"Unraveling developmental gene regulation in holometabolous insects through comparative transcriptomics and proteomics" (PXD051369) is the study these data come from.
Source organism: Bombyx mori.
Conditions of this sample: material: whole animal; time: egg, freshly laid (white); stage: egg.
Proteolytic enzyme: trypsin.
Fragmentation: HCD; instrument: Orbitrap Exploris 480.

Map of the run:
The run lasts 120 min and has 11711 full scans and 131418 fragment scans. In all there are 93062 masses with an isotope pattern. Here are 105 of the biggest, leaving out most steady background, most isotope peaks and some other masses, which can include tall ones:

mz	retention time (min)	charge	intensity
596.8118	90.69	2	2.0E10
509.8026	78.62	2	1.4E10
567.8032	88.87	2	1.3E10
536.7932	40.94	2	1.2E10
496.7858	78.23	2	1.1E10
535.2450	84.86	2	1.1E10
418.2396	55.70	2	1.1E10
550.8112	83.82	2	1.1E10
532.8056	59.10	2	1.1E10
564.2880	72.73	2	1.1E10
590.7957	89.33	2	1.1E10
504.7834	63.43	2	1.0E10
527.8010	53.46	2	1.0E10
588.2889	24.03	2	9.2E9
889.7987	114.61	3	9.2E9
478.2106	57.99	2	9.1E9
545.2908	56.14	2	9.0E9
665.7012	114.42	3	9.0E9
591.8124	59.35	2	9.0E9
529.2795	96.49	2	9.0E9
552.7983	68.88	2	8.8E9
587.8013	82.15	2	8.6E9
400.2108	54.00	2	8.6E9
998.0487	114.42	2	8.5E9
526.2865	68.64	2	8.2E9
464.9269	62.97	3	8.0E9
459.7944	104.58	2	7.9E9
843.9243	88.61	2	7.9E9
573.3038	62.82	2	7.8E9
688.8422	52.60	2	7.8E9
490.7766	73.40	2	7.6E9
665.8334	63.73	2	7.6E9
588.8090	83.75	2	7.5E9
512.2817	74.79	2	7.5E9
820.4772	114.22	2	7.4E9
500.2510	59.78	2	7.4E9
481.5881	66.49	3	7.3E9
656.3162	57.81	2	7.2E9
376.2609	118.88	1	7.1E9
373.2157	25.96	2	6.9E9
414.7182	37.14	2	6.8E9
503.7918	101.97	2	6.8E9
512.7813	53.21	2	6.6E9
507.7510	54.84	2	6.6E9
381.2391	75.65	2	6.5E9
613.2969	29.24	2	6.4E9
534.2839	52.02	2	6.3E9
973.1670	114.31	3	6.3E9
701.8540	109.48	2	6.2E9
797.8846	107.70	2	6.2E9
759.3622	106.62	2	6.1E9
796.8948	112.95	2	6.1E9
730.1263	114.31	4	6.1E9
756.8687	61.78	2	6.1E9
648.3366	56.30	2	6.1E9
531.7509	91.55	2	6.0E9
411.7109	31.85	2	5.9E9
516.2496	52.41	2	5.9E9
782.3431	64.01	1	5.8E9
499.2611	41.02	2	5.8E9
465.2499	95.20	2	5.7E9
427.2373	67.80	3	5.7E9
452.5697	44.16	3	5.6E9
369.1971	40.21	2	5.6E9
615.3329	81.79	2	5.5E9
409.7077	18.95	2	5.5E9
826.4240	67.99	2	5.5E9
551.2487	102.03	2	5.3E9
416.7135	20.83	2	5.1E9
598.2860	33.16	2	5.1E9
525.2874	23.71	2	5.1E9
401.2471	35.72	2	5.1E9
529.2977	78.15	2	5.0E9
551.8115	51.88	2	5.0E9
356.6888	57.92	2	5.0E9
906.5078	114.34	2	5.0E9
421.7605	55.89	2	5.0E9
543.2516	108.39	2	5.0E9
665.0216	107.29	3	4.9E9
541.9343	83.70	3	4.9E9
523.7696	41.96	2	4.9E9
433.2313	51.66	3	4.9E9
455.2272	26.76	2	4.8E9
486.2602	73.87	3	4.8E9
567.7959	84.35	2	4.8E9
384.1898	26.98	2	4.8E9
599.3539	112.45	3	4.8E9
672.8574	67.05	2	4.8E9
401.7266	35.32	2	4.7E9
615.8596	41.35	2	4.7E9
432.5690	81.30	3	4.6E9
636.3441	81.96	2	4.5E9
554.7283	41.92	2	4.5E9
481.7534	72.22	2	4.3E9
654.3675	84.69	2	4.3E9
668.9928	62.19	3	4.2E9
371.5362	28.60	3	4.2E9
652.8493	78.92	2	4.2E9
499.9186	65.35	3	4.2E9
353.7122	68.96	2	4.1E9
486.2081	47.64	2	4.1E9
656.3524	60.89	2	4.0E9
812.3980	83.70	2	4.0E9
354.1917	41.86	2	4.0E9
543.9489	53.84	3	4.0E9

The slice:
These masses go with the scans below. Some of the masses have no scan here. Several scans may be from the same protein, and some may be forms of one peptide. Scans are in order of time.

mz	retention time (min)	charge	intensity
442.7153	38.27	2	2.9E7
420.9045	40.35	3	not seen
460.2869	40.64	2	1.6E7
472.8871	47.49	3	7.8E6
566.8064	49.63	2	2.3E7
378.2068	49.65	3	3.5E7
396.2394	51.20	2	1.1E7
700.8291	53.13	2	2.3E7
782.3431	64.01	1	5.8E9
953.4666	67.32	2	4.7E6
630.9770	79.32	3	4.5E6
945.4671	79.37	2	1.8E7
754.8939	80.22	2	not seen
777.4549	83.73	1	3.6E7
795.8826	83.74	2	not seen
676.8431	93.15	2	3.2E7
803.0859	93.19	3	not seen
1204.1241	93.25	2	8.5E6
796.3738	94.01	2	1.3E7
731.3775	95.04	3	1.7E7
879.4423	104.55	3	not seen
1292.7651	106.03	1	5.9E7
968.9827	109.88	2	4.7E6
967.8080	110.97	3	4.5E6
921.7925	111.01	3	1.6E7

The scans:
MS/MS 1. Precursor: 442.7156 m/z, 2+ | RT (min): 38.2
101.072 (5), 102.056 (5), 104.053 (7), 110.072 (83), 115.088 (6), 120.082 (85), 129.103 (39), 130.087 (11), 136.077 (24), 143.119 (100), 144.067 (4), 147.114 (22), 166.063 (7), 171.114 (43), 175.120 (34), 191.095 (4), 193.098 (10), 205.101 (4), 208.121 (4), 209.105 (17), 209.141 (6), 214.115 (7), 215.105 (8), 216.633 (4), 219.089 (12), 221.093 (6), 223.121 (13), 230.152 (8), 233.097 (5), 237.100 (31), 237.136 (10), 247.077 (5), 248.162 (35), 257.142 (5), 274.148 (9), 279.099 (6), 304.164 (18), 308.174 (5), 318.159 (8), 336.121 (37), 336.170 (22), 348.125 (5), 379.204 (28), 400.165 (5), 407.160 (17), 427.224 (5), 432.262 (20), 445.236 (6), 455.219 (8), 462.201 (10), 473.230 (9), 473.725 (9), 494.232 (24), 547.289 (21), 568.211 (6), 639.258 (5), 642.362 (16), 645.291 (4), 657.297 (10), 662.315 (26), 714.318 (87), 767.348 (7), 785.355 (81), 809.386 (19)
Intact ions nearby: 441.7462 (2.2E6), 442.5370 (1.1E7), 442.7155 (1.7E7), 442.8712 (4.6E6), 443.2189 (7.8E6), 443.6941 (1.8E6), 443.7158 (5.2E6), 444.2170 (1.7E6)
Assignment: VAGYDMTK - confident
Protein: Sterol carrier protein 2 (SCPx, Q2QAJ8)
Peak annotations: {"y1": 147.114, "y2": 248.162, "y3": 379.204, "y4": 494.232, "y5": 657.297, "y6": 714.318, "y7": 785.355, "b2": 171.114, "y1-H2O": 129.103, "y1-NH3": 130.087, "y2-H2O": 230.152, "y7-H2O": 767.348, "a2": 143.119, "GY-CO internal": 193.098, "MT-CO internal": 205.101, "GY internal": 221.093, "MT internal": 233.097, "DM internal": 247.077, "YD internal": 279.099, "GYD internal": 336.121, "DMT internal": 348.125, "AGYD internal": 407.160, "immonium M": 104.053, "immonium Y": 136.077}

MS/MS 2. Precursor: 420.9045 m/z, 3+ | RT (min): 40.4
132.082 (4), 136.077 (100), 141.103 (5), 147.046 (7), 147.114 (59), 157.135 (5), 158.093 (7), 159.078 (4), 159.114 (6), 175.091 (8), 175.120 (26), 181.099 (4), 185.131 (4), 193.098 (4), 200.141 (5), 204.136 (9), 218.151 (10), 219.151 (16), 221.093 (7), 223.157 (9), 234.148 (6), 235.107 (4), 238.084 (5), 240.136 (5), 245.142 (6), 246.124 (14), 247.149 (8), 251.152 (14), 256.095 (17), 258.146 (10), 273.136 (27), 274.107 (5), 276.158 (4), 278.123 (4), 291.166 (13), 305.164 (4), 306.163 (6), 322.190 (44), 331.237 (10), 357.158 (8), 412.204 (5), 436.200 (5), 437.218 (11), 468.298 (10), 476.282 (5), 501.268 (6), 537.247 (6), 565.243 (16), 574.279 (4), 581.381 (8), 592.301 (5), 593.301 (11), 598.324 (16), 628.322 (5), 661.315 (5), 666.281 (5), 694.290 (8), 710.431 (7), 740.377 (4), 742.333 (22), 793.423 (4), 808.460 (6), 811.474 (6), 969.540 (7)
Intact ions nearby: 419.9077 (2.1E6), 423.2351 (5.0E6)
Assignment: KYGTTELHLAK - confident
Protein: Sterol carrier protein 2 (SCPx, Q2QAJ8)
Peak annotations: {"y1": 147.114, "y2": 218.151, "y3": 331.237, "y4": 468.298, "y5": 581.381, "y6": 710.431, "y7": 811.474, "y9": 969.540, "b7": 793.423, "y2-H2O": 200.141, "HLA internal": 322.190, "immonium Y": 136.077}

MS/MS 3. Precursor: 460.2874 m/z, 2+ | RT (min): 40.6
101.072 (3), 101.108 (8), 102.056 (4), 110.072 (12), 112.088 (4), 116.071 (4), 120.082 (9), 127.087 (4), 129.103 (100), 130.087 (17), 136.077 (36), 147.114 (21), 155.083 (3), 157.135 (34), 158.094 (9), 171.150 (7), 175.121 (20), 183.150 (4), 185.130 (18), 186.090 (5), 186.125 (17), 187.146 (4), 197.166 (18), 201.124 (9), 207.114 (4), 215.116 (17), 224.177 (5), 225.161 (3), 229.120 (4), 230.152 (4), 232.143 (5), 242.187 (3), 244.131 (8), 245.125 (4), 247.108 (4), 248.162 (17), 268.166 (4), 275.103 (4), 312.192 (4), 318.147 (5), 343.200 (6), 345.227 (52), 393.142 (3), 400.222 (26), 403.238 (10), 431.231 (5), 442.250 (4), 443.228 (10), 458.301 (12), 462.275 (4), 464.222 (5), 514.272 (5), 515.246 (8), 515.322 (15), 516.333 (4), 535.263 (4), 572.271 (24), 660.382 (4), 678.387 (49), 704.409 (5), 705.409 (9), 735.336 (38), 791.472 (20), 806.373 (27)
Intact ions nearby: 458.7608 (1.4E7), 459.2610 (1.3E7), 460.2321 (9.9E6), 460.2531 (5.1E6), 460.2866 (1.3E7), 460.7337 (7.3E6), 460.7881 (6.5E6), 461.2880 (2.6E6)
Assignment: KIYGPLTK - confident
Protein: Sterol carrier protein 2 (SCPx, Q2QAJ8)
Peak annotations: {"y1": 147.114, "y2": 248.162, "y4": 458.301, "y5": 515.322, "y6": 678.387, "y7": 791.472, "b2": 242.187, "b4": 462.275, "y1-H2O": 129.103, "y1-NH3": 130.087, "y2-H2O": 230.152, "y6-H2O": 660.382, "b2-H2O": 224.177, "b2-NH3": 225.161, "a1": 101.108, "GPL internal": 268.166, "PLT internal": 312.192, "YGP internal": 318.147, "IYGP internal": 431.231, "immonium Y": 136.077}

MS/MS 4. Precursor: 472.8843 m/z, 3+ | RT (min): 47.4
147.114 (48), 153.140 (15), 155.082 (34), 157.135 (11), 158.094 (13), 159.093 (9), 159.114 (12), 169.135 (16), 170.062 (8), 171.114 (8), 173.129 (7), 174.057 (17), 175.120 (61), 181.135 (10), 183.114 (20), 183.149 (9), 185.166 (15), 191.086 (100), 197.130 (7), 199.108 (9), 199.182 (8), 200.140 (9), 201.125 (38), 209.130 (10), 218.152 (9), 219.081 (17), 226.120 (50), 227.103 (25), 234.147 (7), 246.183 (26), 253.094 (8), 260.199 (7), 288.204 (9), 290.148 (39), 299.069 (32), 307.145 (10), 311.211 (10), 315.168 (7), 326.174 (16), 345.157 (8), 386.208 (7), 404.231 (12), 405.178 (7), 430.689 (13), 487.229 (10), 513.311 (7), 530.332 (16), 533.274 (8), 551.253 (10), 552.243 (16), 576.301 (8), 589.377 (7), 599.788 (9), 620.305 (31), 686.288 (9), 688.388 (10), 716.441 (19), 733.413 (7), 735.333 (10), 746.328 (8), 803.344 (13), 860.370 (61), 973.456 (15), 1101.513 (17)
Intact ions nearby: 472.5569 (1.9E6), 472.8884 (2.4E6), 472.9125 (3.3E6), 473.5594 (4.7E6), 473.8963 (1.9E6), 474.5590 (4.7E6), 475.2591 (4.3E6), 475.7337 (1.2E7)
Assignment: M(ox)APGALGGGHFDDR - confident
Protein: Sterol carrier protein 2 (SCPx, Q2QAJ8)
Peak annotations: {"y1": 175.120, "y2": 290.148, "y3": 405.178, "y4": 552.243, "y5++": 345.157, "y6": 746.328, "y7": 803.344, "y8": 860.370, "y8++": 430.689, "y9": 973.456, "y9++": 487.229, "y11": 1101.513, "y12++": 599.788, "b2": 219.081, "y1-NH3": 158.094, "b2-CH4SO": 155.082, "a2": 191.086, "APG internal": 226.120}

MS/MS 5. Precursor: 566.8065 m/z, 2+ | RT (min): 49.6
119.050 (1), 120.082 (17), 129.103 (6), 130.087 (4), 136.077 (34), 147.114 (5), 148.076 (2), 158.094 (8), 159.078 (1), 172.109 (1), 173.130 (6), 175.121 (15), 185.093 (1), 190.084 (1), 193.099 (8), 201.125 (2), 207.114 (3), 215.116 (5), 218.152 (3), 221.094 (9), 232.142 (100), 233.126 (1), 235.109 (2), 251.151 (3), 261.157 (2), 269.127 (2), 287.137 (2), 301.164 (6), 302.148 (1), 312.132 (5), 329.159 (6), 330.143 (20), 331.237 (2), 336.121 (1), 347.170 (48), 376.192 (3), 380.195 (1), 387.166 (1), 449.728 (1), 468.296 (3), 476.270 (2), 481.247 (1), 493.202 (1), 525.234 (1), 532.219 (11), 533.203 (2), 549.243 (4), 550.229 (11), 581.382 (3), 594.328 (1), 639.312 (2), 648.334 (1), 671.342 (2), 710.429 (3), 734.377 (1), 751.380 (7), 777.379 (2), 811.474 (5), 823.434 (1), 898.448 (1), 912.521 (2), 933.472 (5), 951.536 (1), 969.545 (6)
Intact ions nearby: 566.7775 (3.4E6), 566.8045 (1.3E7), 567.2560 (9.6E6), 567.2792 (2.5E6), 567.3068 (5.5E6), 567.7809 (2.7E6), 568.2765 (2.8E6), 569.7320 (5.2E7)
Relative to scan 2, this peptide measures about 128.09 Da lighter. Recurring here: that scan's y1, y2, y3, y4, y5, y6, y7 and y9.
Assignment: YGTTELHLAK - confident
Protein: Sterol carrier protein 2 (SCPx, Q2QAJ8)
Peak annotations: {"y1": 147.114, "y2": 218.152, "y3": 331.237, "y4": 468.296, "y5": 581.382, "y6": 710.429, "y7": 811.474, "y8": 912.521, "y9": 969.545, "b2": 221.094, "y1-H2O": 129.103, "y1-NH3": 130.087, "y2-NH3": 201.125, "y9-H2O": 951.536, "y9-H2O++": 476.270, "a2": 193.099, "ELH internal": 380.195, "TELH internal": 481.247, "immonium Y": 136.077}

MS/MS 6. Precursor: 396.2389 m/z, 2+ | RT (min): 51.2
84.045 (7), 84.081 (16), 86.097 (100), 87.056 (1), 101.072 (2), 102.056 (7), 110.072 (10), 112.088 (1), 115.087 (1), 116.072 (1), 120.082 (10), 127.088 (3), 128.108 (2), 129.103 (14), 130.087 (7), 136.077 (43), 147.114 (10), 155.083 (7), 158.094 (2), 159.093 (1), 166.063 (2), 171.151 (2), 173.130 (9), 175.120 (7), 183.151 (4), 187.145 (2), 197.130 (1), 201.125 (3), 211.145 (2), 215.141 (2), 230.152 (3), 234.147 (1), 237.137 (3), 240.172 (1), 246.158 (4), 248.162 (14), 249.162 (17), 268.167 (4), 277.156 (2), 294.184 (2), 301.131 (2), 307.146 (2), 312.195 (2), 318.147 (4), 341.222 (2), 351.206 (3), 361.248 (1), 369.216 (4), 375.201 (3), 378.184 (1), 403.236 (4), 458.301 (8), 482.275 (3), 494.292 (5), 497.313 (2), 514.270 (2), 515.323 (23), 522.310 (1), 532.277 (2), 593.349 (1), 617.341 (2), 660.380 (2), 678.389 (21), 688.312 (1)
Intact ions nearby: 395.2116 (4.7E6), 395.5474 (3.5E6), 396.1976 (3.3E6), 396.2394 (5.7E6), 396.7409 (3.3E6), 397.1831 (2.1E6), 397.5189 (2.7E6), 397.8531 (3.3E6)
Against scan 3, the neutral mass is about 128.10 Da lighter. Recurring here: that scan's y1, y2, y4, y5 and y6.
Assignment: IYGPLTK - confident
Protein: Sterol carrier protein 2 (SCPx, Q2QAJ8)
Peak annotations: {"y1": 147.114, "y2": 248.162, "y3": 361.248, "y4": 458.301, "y5": 515.323, "y6": 678.389, "b2": 277.156, "y1-H2O": 129.103, "y1-NH3": 130.087, "y2-H2O": 230.152, "y5-H2O": 497.313, "y6-H2O": 660.380, "a2": 249.162, "GP-CO internal": 127.088, "GP internal": 155.083, "PL-CO internal": 183.151, "LT-CO internal": 187.145, "LT-H2O internal": 197.130, "PL internal": 211.145, "LT internal": 215.141, "GPL internal": 268.167, "PLT-H2O internal": 294.184, "PLT internal": 312.195, "YGP internal": 318.147, "GPLT internal": 369.216, "immonium K-NH3": 84.081, "immonium L/I": 86.097, "immonium Y": 136.077}

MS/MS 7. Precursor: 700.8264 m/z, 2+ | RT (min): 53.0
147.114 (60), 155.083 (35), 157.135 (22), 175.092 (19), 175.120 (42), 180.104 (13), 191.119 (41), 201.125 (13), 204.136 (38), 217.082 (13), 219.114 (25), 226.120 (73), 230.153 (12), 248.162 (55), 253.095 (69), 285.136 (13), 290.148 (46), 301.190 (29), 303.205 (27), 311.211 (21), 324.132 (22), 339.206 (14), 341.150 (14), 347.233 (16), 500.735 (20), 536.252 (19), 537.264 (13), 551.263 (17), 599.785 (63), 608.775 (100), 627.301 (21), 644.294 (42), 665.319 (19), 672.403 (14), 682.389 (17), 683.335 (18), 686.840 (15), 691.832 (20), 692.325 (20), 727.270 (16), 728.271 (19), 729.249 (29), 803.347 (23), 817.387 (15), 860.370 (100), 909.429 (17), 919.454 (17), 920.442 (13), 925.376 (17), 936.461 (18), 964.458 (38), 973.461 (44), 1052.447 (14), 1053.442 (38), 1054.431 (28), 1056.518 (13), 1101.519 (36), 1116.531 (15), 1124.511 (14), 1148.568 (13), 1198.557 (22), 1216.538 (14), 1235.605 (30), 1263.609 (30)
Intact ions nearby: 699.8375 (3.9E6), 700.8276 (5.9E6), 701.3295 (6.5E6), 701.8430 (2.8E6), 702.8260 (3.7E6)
Against scan 4, the neutral mass is about 15.99 Da lighter. Recurring here: that scan's y1, y2, y7, y8, y9, y11 and y12++.
Assignment: MAPGALGGGHFDDR - confident
Protein: Sterol carrier protein 2 (SCPx, Q2QAJ8)
Peak annotations: {"y1": 175.120, "y2": 290.148, "y7": 803.347, "y8": 860.370, "y9": 973.461, "y11": 1101.519, "y11++": 551.263, "y12": 1198.557, "y12++": 599.785, "a2": 175.092, "p-H2O++": 691.832, "p-NH3++": 692.325, "APG internal": 226.120, "PGAL internal": 339.206}

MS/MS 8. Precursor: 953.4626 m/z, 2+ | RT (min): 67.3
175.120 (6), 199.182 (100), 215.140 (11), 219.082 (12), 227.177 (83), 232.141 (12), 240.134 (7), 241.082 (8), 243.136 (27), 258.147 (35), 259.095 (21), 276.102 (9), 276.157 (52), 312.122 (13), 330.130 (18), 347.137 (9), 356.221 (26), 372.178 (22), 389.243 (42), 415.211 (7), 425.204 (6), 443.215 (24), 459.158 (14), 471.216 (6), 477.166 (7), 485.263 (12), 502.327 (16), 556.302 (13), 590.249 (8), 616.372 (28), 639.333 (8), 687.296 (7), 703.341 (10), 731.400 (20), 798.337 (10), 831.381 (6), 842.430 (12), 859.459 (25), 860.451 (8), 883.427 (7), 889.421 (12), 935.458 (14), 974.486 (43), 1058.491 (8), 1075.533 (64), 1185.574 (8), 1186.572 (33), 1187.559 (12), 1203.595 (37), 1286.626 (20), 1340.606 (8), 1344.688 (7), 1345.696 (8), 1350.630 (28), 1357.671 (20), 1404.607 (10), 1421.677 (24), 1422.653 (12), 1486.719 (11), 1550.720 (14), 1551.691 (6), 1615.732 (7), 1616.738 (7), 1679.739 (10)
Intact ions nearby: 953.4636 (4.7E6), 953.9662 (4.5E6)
Assignment: ILEEAM(ox)QTDQDNLIEK - confident
Protein: Sterol carrier protein 2 (SCPx, Q2QAJ8)
Peak annotations: {"y2": 276.157, "y3": 389.243, "y4": 502.327, "y5": 616.372, "y6": 731.400, "y7": 859.459, "y8": 974.486, "y9": 1075.533, "y10": 1203.595, "y11": 1350.630, "y12": 1421.677, "y13": 1550.720, "b2": 227.177, "b3": 356.221, "b4": 485.263, "b5": 556.302, "b6": 703.341, "b12": 1404.607, "y2-H2O": 258.147, "y7-NH3": 842.430, "y10-H2O": 1185.574, "y10-NH3": 1186.572, "y11-CH4SO": 1286.626, "y12-CH4SO": 1357.671, "y13-CH4SO": 1486.719, "y14-H2O++": 831.381, "b12-CH4SO": 1340.606, "a2": 199.182, "LE-CO internal": 215.140, "AM(ox) internal": 219.082, "EE-H2O internal": 241.082, "LE internal": 243.136, "EE internal": 259.095, "M(ox)Q internal": 276.102, "EEA-H2O internal": 312.122, "EEA internal": 330.130, "LEE internal": 372.178, "LEEA internal": 443.215, "EEAM(ox) internal": 477.166}

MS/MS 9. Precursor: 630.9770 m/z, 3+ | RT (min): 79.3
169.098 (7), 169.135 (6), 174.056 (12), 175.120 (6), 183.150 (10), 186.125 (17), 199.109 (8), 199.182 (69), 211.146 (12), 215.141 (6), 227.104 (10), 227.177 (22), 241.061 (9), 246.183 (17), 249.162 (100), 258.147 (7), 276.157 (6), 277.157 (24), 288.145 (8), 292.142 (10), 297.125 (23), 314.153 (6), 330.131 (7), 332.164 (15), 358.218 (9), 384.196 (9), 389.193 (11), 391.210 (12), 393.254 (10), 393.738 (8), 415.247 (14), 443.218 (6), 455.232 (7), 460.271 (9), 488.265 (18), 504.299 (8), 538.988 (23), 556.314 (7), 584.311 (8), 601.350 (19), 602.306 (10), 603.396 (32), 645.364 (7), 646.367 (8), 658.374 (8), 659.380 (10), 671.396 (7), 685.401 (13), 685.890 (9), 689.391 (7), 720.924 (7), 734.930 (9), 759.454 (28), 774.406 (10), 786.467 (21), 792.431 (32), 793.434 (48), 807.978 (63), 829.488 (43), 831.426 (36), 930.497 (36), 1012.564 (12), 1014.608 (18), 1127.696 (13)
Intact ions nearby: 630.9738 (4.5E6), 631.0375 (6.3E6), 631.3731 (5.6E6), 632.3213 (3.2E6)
Assignment: not identified

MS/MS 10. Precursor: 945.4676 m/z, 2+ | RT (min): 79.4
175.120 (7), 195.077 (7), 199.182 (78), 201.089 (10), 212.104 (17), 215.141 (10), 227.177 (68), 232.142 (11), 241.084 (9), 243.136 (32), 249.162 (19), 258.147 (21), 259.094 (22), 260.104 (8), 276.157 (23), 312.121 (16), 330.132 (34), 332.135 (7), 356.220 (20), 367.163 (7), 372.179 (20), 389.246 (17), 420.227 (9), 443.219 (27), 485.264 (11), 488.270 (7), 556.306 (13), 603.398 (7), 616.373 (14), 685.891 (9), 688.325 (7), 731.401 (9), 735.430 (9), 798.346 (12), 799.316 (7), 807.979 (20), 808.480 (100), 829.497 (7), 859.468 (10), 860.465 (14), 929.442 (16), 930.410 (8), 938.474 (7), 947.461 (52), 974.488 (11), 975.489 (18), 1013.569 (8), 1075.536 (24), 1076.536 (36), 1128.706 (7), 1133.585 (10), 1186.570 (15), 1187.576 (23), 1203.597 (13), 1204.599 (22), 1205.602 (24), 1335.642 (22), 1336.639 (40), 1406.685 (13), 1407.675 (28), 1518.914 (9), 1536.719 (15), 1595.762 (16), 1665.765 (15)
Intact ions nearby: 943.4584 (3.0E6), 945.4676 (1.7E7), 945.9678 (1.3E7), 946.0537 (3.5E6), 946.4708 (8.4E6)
Relative to scan 8, this peptide measures about 15.99 Da lighter. The peaks in common include that scan's y2, y3, y5, y6, y7, y8, y9 and y10.
Assignment: ILEEAMQTDQDNLIEK - confident
Protein: Sterol carrier protein 2 (SCPx, Q2QAJ8)
Peak annotations: {"y2": 276.157, "y3": 389.246, "y5": 616.373, "y6": 731.401, "y7": 859.468, "y8": 974.488, "y9": 1075.536, "y10": 1203.597, "b2": 227.177, "b3": 356.220, "b4": 485.264, "b5": 556.306, "y2-H2O": 258.147, "y10-NH3": 1186.570, "a2": 199.182, "EEA-H2O internal": 312.121, "EEA internal": 330.132, "LEE internal": 372.179, "LEEA internal": 443.219}

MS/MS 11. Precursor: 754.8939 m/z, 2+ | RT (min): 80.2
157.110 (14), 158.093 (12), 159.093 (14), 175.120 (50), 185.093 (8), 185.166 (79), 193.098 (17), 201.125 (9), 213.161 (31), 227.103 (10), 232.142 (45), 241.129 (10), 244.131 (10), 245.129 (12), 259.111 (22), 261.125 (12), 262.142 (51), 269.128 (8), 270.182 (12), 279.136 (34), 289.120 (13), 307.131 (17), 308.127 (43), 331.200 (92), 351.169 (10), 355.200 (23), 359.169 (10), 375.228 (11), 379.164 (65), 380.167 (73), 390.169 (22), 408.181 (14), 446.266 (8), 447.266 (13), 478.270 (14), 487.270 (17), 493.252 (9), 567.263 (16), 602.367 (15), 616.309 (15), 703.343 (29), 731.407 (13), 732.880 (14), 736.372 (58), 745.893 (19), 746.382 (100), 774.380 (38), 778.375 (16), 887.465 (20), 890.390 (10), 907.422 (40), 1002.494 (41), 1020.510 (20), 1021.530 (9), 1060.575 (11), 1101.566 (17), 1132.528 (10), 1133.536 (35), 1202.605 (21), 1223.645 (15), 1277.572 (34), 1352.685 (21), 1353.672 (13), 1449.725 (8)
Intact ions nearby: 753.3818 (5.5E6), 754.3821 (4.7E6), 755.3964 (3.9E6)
Assignment: REYTVEEILNSR - confident
Protein: Sterol carrier protein 2 (SCPx, Q2QAJ8)
Peak annotations: {"y1": 175.120, "y5": 602.367, "y6": 731.407, "y9": 1060.575, "y10": 1223.645, "y11": 1352.685, "b6": 778.375, "b7": 907.422, "b8": 1020.510, "y1-H2O": 157.110, "y1-NH3": 158.093, "y2-NH3": 245.129, "y3-NH3": 359.169, "b2-NH3": 269.128, "b7-NH3": 890.390, "b8-H2O": 1002.494, "p-H2O++": 745.893, "p-NH3++": 746.382}

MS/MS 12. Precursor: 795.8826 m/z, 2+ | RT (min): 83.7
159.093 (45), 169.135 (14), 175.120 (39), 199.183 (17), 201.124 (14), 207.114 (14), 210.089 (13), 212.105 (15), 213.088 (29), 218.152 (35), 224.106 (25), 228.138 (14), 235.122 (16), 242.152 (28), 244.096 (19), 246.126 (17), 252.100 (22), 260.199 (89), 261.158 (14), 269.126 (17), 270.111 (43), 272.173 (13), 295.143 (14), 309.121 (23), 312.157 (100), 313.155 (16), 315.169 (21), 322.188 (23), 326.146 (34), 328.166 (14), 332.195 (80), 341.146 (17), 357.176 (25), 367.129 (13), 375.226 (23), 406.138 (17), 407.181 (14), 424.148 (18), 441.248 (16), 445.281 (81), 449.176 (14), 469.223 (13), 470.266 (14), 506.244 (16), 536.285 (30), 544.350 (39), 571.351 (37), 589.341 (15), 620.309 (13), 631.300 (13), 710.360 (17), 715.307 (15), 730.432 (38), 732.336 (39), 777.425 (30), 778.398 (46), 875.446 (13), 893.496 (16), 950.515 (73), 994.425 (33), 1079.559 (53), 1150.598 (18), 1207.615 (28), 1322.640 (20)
Assignment: NGPDGAEGYWVINAK - confident
Protein: Sterol carrier protein 2 (SCPx, Q2QAJ8)
Peak annotations: {"y2": 218.152, "y3": 332.195, "y4": 445.281, "y5": 544.350, "y6": 730.432, "y7": 893.496, "y8": 950.515, "y9": 1079.559, "y10": 1150.598, "y11": 1207.615, "y12": 1322.640, "y13++": 710.360, "b3": 269.126, "y2-NH3": 201.124, "y3-NH3": 315.169, "b3-NH3": 252.100, "b4-NH3": 367.129, "b5-NH3": 424.148, "DGA internal": 244.096, "GPD internal": 270.111, "PDGA internal": 341.146, "GYWV internal": 506.244, "immonium W": 159.093}

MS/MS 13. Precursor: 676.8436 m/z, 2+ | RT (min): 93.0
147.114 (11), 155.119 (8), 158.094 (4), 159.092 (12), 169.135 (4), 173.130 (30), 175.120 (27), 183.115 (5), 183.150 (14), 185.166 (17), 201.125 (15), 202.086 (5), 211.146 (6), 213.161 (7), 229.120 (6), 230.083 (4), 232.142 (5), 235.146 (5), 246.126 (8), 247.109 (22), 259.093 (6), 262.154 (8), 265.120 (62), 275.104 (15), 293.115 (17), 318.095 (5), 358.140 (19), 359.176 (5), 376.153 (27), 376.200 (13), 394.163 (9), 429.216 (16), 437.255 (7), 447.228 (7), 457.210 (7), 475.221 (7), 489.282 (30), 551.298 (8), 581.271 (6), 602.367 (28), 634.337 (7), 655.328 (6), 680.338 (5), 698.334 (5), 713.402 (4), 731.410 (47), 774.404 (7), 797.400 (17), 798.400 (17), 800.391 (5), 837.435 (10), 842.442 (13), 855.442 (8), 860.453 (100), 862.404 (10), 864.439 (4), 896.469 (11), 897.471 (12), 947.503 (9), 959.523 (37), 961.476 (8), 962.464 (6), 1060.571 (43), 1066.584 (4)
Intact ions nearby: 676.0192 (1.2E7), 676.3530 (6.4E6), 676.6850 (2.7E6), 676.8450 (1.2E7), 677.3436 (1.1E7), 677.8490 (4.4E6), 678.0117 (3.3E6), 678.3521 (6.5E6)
Relative to scan 11, the neutral mass is about 156.10 Da lighter. Shared peaks include scan 11's y1, y5, y6 and y9.
Assignment: EYTVEEILNSR - confident
Protein: Sterol carrier protein 2 (SCPx, Q2QAJ8)
Peak annotations: {"y1": 175.120, "y2": 262.154, "y3": 376.200, "y4": 489.282, "y5": 602.367, "y6": 731.410, "y7": 860.453, "y8": 959.523, "y9": 1060.571, "b2": 293.115, "b3": 394.163, "y1-NH3": 158.094, "y6-H2O": 713.402, "y7-H2O": 842.442, "b2-H2O": 275.104, "b3-H2O": 376.153, "b4-H2O": 475.221, "a2": 265.120, "TV-CO internal": 173.130, "TV-H2O internal": 183.115, "TV internal": 201.125, "VE internal": 229.120, "EE internal": 259.093}
Probably mixed in: IVSM(ox)HALSPIVYM(ox)NYVR, 3+, precursor 675.68. Ions: b2 213.161, y3 437.255, b4 447.228, y4 551.298, b6 655.328, y5 698.334, b8 855.442

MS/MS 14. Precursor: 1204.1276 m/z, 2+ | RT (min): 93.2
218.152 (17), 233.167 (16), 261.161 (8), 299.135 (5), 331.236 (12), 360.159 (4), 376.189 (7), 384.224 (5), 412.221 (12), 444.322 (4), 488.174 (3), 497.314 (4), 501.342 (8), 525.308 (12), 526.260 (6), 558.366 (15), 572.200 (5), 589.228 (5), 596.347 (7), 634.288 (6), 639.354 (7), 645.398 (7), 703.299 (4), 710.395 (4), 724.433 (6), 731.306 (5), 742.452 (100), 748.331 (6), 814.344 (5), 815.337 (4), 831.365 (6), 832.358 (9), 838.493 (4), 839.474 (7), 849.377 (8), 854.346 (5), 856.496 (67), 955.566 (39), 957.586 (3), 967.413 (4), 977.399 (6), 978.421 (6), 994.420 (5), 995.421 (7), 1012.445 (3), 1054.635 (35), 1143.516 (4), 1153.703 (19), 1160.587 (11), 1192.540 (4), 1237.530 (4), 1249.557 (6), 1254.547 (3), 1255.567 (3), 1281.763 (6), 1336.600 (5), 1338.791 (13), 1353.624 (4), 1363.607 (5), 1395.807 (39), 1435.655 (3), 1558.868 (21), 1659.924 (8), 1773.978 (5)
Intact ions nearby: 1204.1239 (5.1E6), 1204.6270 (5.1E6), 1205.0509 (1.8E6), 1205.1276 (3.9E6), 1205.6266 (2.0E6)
Assignment: FIDSGNNTYGGQVVVNPSGGLIAK - confident
Protein: Sterol carrier protein 2 (SCPx, Q2QAJ8)
Peak annotations: {"y2": 218.152, "y3": 331.236, "y4": 444.322, "y5": 501.342, "y6": 558.366, "y7": 645.398, "y8": 742.452, "y9": 856.496, "y10": 955.566, "y11": 1054.635, "y12": 1153.703, "y13": 1281.763, "y14": 1338.791, "y15": 1395.807, "y16": 1558.868, "y17": 1659.924, "y18": 1773.978, "b2": 261.161, "b3": 376.189, "b6": 634.288, "b7": 748.331, "b8": 849.377, "b9": 1012.445, "b12": 1254.547, "b13": 1353.624, "y9-H2O": 838.493, "y9-NH3": 839.474, "b7-NH3": 731.306, "b8-H2O": 831.365, "b8-NH3": 832.358, "b9-NH3": 995.421, "b12-NH3": 1237.530, "b13-NH3": 1336.600, "b14-NH3": 1435.655, "a2": 233.167, "NPS internal": 299.135, "GQVV internal": 384.224, "PSGGL internal": 412.221, "PSGGLI internal": 525.308}

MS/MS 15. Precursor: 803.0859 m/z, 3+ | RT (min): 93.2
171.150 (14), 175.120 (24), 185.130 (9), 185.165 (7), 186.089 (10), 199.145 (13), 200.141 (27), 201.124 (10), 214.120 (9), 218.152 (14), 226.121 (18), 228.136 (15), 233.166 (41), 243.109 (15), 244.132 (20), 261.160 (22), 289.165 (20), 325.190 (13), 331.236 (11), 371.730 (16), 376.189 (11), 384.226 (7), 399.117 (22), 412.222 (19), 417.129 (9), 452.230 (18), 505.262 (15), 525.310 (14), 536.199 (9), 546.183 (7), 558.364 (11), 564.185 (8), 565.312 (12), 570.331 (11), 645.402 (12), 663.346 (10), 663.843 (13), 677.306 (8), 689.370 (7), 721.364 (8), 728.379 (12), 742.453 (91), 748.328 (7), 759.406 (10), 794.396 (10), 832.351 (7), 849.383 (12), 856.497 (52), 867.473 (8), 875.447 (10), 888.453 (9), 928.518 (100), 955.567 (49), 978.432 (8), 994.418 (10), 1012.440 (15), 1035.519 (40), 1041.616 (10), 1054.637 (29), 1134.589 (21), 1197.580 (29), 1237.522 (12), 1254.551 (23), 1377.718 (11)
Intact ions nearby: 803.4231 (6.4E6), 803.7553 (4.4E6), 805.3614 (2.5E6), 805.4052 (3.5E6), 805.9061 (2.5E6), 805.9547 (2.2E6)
Same neutral mass as scan 14, at another charge and at about the same time. Shared peaks include scan 14's y2, y3, y6, y7, y8, y9, y10 and y11.
Assignment: FIDSGNNTYGGQVVVNPSGGLIAK - confident
Protein: Sterol carrier protein 2 (SCPx, Q2QAJ8)
Peak annotations: {"y2": 218.152, "y3": 331.236, "y6": 558.364, "y7": 645.402, "y8": 742.453, "y8++": 371.730, "y9": 856.497, "y10": 955.567, "y11": 1054.637, "b2": 261.160, "b3": 376.189, "b7": 748.328, "b8": 849.383, "b9": 1012.440, "b12": 1254.551, "y2-H2O": 200.141, "y2-NH3": 201.124, "b8-NH3": 832.351, "b12-NH3": 1237.522, "a2": 233.166, "GGL internal": 228.136, "GGQ internal": 243.109, "GQVV internal": 384.226, "PSGGL internal": 412.222, "PSGGLI internal": 525.310}

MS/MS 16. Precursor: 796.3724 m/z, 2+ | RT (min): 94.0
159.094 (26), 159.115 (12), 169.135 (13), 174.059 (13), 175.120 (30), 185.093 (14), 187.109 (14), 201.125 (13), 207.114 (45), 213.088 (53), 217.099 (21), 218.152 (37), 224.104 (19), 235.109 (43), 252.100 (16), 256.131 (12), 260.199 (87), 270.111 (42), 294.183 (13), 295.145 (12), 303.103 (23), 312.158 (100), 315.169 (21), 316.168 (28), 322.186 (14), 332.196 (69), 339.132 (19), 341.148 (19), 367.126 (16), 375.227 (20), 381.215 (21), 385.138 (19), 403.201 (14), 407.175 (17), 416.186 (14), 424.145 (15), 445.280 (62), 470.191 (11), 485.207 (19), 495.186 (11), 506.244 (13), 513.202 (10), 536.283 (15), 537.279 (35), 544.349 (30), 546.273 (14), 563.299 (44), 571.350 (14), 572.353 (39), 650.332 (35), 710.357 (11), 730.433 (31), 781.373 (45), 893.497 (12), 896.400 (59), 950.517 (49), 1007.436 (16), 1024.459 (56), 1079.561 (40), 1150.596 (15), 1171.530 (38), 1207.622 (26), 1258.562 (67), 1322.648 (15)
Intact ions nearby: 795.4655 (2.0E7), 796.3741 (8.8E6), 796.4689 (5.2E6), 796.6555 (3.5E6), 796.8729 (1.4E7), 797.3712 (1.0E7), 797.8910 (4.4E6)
Against scan 12, this peptide measures about 0.98 Da heavier. Shared peaks include that scan's y6, y7, y8, y9, y10, y11, y12 and y13++. Shifted by that mass: that scan's b3 to 270.111.
Assignment: N(deam)GPDGAEGYWVINAK - probable
Protein: Sterol carrier protein 2 (SCPx, Q2QAJ8)
Peak annotations: {"y2": 218.152, "y3": 332.196, "y4": 445.280, "y5": 544.349, "y6": 730.433, "y7": 893.497, "y8": 950.517, "y9": 1079.561, "y10": 1150.596, "y11": 1207.622, "y12": 1322.648, "y13++": 710.357, "b3": 270.111, "b4": 385.138, "b6": 513.202, "y2-NH3": 201.125, "y3-NH3": 315.169, "b3-H2O": 252.100, "b4-H2O": 367.126, "b6-H2O": 495.186, "PDGA internal": 341.148, "GYW internal": 407.175, "PDGAE internal": 470.191, "GYWV internal": 506.244, "immonium W": 159.094}

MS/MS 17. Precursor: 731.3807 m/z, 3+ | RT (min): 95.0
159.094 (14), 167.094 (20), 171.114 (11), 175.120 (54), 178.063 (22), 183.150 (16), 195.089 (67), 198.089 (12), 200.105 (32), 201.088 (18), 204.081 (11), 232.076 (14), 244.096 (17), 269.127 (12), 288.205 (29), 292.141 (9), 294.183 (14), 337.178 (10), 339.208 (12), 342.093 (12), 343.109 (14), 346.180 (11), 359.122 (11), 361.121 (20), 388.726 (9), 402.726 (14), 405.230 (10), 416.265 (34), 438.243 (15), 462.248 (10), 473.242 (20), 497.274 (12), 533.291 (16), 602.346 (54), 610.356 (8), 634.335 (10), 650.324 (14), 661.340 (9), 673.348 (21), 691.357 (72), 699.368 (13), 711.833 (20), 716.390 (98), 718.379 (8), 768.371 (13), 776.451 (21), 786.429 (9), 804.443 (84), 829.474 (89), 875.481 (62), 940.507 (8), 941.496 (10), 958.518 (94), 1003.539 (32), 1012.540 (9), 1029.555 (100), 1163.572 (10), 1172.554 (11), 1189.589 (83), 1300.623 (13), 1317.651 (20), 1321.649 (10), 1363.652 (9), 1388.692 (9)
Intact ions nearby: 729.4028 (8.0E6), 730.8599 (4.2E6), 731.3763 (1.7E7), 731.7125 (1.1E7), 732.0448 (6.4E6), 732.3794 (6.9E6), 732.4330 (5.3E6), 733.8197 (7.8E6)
Assignment: GHPLGATGLAQC(cam)AELNWQLR - probable
Protein: Sterol carrier protein 2 (SCPx, Q2QAJ8)
Peak annotations: {"y1": 175.120, "y2": 288.205, "y3": 416.265, "y4": 602.346, "y5": 716.390, "y6": 829.474, "y7": 958.518, "y8": 1029.555, "y9": 1189.589, "y10": 1317.651, "y11": 1388.692, "b2": 195.089, "b3": 292.141, "b4": 405.230, "b5": 462.248, "b6": 533.291, "b7": 634.335, "b8": 691.357, "b8++": 346.180, "b9": 804.443, "b9++": 402.726, "b10": 875.481, "b10++": 438.243, "b11": 1003.539, "b12": 1163.572, "b14": 1363.652, "y5-NH3": 699.368, "y7-H2O": 940.507, "y7-NH3": 941.496, "y9-NH3": 1172.554, "y10-NH3": 1300.623, "y10-H2O++": 650.324, "b8-H2O": 673.348, "b8-H2O++": 337.178, "b9-H2O": 786.429, "a2": 167.094, "a9": 776.451, "LG internal": 171.114, "AQ internal": 200.105, "AE internal": 201.088, "C(cam)A-CO internal": 204.081, "C(cam)A internal": 232.076, "PLGA internal": 339.208, "C(cam)AE-H2O internal": 343.109, "C(cam)AE internal": 361.121, "PLGATG internal": 497.274, "immonium W": 159.094}

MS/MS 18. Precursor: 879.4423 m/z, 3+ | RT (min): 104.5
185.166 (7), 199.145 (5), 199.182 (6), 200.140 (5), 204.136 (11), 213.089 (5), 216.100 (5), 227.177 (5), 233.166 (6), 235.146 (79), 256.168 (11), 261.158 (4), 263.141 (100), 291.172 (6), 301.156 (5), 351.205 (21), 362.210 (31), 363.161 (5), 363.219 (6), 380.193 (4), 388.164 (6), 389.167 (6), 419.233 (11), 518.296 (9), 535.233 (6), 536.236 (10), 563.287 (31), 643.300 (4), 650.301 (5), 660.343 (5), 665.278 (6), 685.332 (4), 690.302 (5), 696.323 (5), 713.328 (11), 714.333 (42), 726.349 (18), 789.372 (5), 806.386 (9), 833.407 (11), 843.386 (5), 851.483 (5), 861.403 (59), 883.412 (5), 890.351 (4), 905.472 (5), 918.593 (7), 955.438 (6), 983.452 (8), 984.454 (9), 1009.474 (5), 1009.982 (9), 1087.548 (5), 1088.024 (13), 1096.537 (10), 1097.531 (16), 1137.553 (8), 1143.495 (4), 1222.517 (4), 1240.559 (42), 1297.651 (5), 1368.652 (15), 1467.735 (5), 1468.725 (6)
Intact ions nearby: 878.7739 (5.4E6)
Assignment: VYVVGVGMTNFVKPSTGGDYPDFGK as its M+2 isotope - likely; else VYVVGVGMTN(deam)FVKPSTGGDYPDFGK as its M+1 isotope - unlikely
The extra dalton could be deamidation or an isotope peak.
Protein: Sterol carrier protein 2 (SCPx, Q2QAJ8)
Peak annotations (best match): {"y2": 204.136, "y3": 351.205, "y5": 563.287, "y6": 726.349, "y11": 1143.495, "y12": 1240.559, "y13": 1368.652, "y14": 1467.735, "y19++": 1009.474, "b2": 263.141, "b3": 362.210, "b5": 518.296, "a2": 235.146, "VV internal": 199.145, "PD internal": 213.089, "TN internal": 216.100, "VVG internal": 256.168, "YVVG internal": 419.233, "y19++ iso1": 1009.982}

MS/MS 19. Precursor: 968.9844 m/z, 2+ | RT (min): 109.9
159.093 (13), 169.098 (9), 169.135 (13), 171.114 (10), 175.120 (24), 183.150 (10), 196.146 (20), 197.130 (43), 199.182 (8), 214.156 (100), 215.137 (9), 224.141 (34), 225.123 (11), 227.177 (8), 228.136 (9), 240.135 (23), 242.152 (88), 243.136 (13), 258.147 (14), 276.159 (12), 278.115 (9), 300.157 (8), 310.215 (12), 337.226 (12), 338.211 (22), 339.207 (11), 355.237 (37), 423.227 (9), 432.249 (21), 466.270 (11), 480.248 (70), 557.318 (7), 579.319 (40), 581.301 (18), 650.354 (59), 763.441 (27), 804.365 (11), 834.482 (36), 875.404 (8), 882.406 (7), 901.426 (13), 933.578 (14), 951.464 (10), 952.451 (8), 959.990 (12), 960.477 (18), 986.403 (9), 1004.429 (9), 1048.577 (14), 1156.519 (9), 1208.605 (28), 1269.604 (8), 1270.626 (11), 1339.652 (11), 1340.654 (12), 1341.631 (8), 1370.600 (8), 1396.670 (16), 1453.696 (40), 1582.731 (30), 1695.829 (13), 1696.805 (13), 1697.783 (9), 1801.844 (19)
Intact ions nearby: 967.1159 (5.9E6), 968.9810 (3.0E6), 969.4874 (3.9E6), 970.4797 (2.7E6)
Assignment: QLIEGGMC(cam)DVALAVGFEK - confident
Protein: Sterol carrier protein 2 (SCPx, Q2QAJ8)
Peak annotations: {"y2": 276.159, "y3": 423.227, "y4": 480.248, "y5": 579.319, "y6": 650.354, "y7": 763.441, "y8": 834.482, "y10": 1048.577, "y11": 1208.605, "y12": 1339.652, "y13": 1396.670, "y14": 1453.696, "y15": 1582.731, "y16": 1695.829, "b2": 242.152, "b3": 355.237, "b9": 1004.429, "y2-H2O": 258.147, "b2-H2O": 224.141, "b2-NH3": 225.123, "b3-H2O": 337.226, "b3-NH3": 338.211, "b4-H2O": 466.270, "b6-NH3": 581.301, "b9-H2O": 986.403, "b11-H2O": 1156.519, "b12-H2O": 1269.604, "b13-H2O": 1340.654, "b13-NH3": 1341.631, "a2": 214.156, "p-H2O++": 959.990, "p-NH3++": 960.477, "VA internal": 171.114, "LI-CO internal": 199.182, "LI internal": 227.177, "AVG internal": 228.136, "IE internal": 243.136, "IEG internal": 300.157}

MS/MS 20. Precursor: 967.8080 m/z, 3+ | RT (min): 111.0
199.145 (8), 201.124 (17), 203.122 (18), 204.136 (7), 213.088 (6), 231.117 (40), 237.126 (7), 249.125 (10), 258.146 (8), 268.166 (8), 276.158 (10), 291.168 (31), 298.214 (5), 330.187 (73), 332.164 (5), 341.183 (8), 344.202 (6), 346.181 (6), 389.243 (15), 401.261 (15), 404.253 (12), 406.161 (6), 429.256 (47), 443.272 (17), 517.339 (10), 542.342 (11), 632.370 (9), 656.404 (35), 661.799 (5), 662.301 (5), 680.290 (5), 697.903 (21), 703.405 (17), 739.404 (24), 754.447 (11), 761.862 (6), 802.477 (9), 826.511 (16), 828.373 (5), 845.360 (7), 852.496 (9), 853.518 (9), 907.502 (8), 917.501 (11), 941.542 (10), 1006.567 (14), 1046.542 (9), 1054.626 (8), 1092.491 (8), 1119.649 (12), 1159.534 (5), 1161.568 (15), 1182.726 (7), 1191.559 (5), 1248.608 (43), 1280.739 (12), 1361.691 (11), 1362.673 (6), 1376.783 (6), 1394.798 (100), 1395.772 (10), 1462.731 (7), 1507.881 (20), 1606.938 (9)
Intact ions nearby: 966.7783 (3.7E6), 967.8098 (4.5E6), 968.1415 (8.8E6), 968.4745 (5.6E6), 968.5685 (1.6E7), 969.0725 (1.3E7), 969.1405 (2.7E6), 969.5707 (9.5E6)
Assignment: VTYN(deam)GSEKPDVTFTISDEDVADLISGK - probable
Protein: Sterol carrier protein 2 (SCPx, Q2QAJ8)
Peak annotations: {"y2": 204.136, "y3": 291.168, "y4": 404.253, "y5": 517.339, "y6": 632.370, "y7": 703.405, "y8": 802.477, "y9": 917.501, "y10": 1046.542, "y11": 1161.568, "y12": 1248.608, "y13": 1361.691, "y14": 1462.731, "b2": 201.124, "b10": 1092.491, "b11": 1191.559, "b3-H2O": 346.181, "b14-H2O++": 761.862, "ISG internal": 258.146, "KPD internal": 341.183}

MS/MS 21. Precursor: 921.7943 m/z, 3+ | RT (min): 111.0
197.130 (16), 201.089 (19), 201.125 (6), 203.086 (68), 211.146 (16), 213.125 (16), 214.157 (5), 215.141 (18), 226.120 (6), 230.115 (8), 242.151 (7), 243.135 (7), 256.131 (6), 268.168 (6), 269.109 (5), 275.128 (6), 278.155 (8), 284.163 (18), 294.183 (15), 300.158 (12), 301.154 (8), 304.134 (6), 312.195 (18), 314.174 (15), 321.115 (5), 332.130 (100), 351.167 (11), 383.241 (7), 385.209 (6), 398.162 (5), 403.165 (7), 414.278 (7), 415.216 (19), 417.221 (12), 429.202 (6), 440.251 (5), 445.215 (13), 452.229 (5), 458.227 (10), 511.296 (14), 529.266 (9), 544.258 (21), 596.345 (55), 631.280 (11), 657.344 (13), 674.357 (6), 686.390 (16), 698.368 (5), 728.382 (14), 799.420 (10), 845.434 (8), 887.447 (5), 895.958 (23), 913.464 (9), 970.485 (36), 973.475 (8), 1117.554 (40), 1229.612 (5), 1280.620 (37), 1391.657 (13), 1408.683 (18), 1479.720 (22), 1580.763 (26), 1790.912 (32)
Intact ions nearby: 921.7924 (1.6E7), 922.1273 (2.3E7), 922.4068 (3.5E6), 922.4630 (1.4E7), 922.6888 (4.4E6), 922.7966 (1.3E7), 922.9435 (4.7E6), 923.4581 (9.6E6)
Assignment: MAEIADLTGAPITAQYFGNAAIEHMK - confident
Protein: Sterol carrier protein 2 (SCPx, Q2QAJ8)
Peak annotations: {"y2": 278.155, "y3": 415.216, "y4": 544.258, "y5": 657.344, "y6": 728.382, "y7": 799.420, "y8": 913.464, "y9": 970.485, "y10": 1117.554, "y11": 1280.620, "y12": 1408.683, "y13": 1479.720, "y14": 1580.763, "y16": 1790.912, "y16++": 895.958, "b2": 203.086, "b3": 332.130, "b4": 445.215, "b6": 631.280, "b10": 973.475, "y12-NH3": 1391.657, "y16-NH3++": 887.447, "a3": 304.134, "a4": 417.221, "LT-H2O internal": 197.130, "AE internal": 201.089, "PI internal": 211.146, "LT internal": 215.141, "GAP internal": 226.120, "TGA internal": 230.115, "EI internal": 243.135, "HM internal": 269.109, "PIT-H2O internal": 294.183, "IAD internal": 300.158, "TAQ internal": 301.154, "PIT internal": 312.195, "AEI internal": 314.174, "AEIA internal": 385.209, "EIAD internal": 429.202, "PITAQ internal": 511.296, "PITAQY internal": 674.357}

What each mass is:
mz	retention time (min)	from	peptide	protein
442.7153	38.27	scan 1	VAGYDMTK	SCPx
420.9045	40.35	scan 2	KYGTTELHLAK	SCPx
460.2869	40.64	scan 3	KIYGPLTK	SCPx
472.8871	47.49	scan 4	M(ox)APGALGGGHFDDR	SCPx
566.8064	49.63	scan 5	YGTTELHLAK	SCPx
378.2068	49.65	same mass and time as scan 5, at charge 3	YGTTELHLAK	SCPx
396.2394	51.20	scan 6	IYGPLTK	SCPx
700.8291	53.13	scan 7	MAPGALGGGHFDDR	SCPx
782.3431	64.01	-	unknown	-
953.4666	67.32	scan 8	ILEEAM(ox)QTDQDNLIEK	SCPx
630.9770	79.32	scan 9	unknown	-
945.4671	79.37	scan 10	ILEEAMQTDQDNLIEK	SCPx
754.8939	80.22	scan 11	REYTVEEILNSR	SCPx
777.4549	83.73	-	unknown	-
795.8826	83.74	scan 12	NGPDGAEGYWVINAK	SCPx
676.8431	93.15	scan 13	EYTVEEILNSR	SCPx
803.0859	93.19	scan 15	FIDSGNNTYGGQVVVNPSGGLIAK	SCPx
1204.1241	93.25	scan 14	FIDSGNNTYGGQVVVNPSGGLIAK	SCPx
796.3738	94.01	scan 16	N(deam)GPDGAEGYWVINAK	SCPx
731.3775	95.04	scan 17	GHPLGATGLAQC(cam)AELNWQLR	SCPx
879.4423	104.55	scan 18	VYVVGVGMTNFVKPSTGGDYPDFGK as its M+2 isotope (uncertain)	SCPx
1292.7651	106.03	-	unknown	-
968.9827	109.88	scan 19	QLIEGGMC(cam)DVALAVGFEK	SCPx
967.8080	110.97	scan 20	VTYN(deam)GSEKPDVTFTISDEDVADLISGK	SCPx
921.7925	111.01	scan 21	MAEIADLTGAPITAQYFGNAAIEHMK	SCPx

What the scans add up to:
- Scans 1, 2, 3, 4, 5, 6, 7, 8, 10, 11, 12, 13, 14, 15, 16, 17, 18, 19, 20 and 21: 16 peptides of Sterol carrier protein 2 (SCPx, Q2QAJ8). These scans cover residues 5-29, 94-125, 136-172, 191-210, 264-271, 319-362, 422-437, 448-462 and 468-494 of its 536 residues.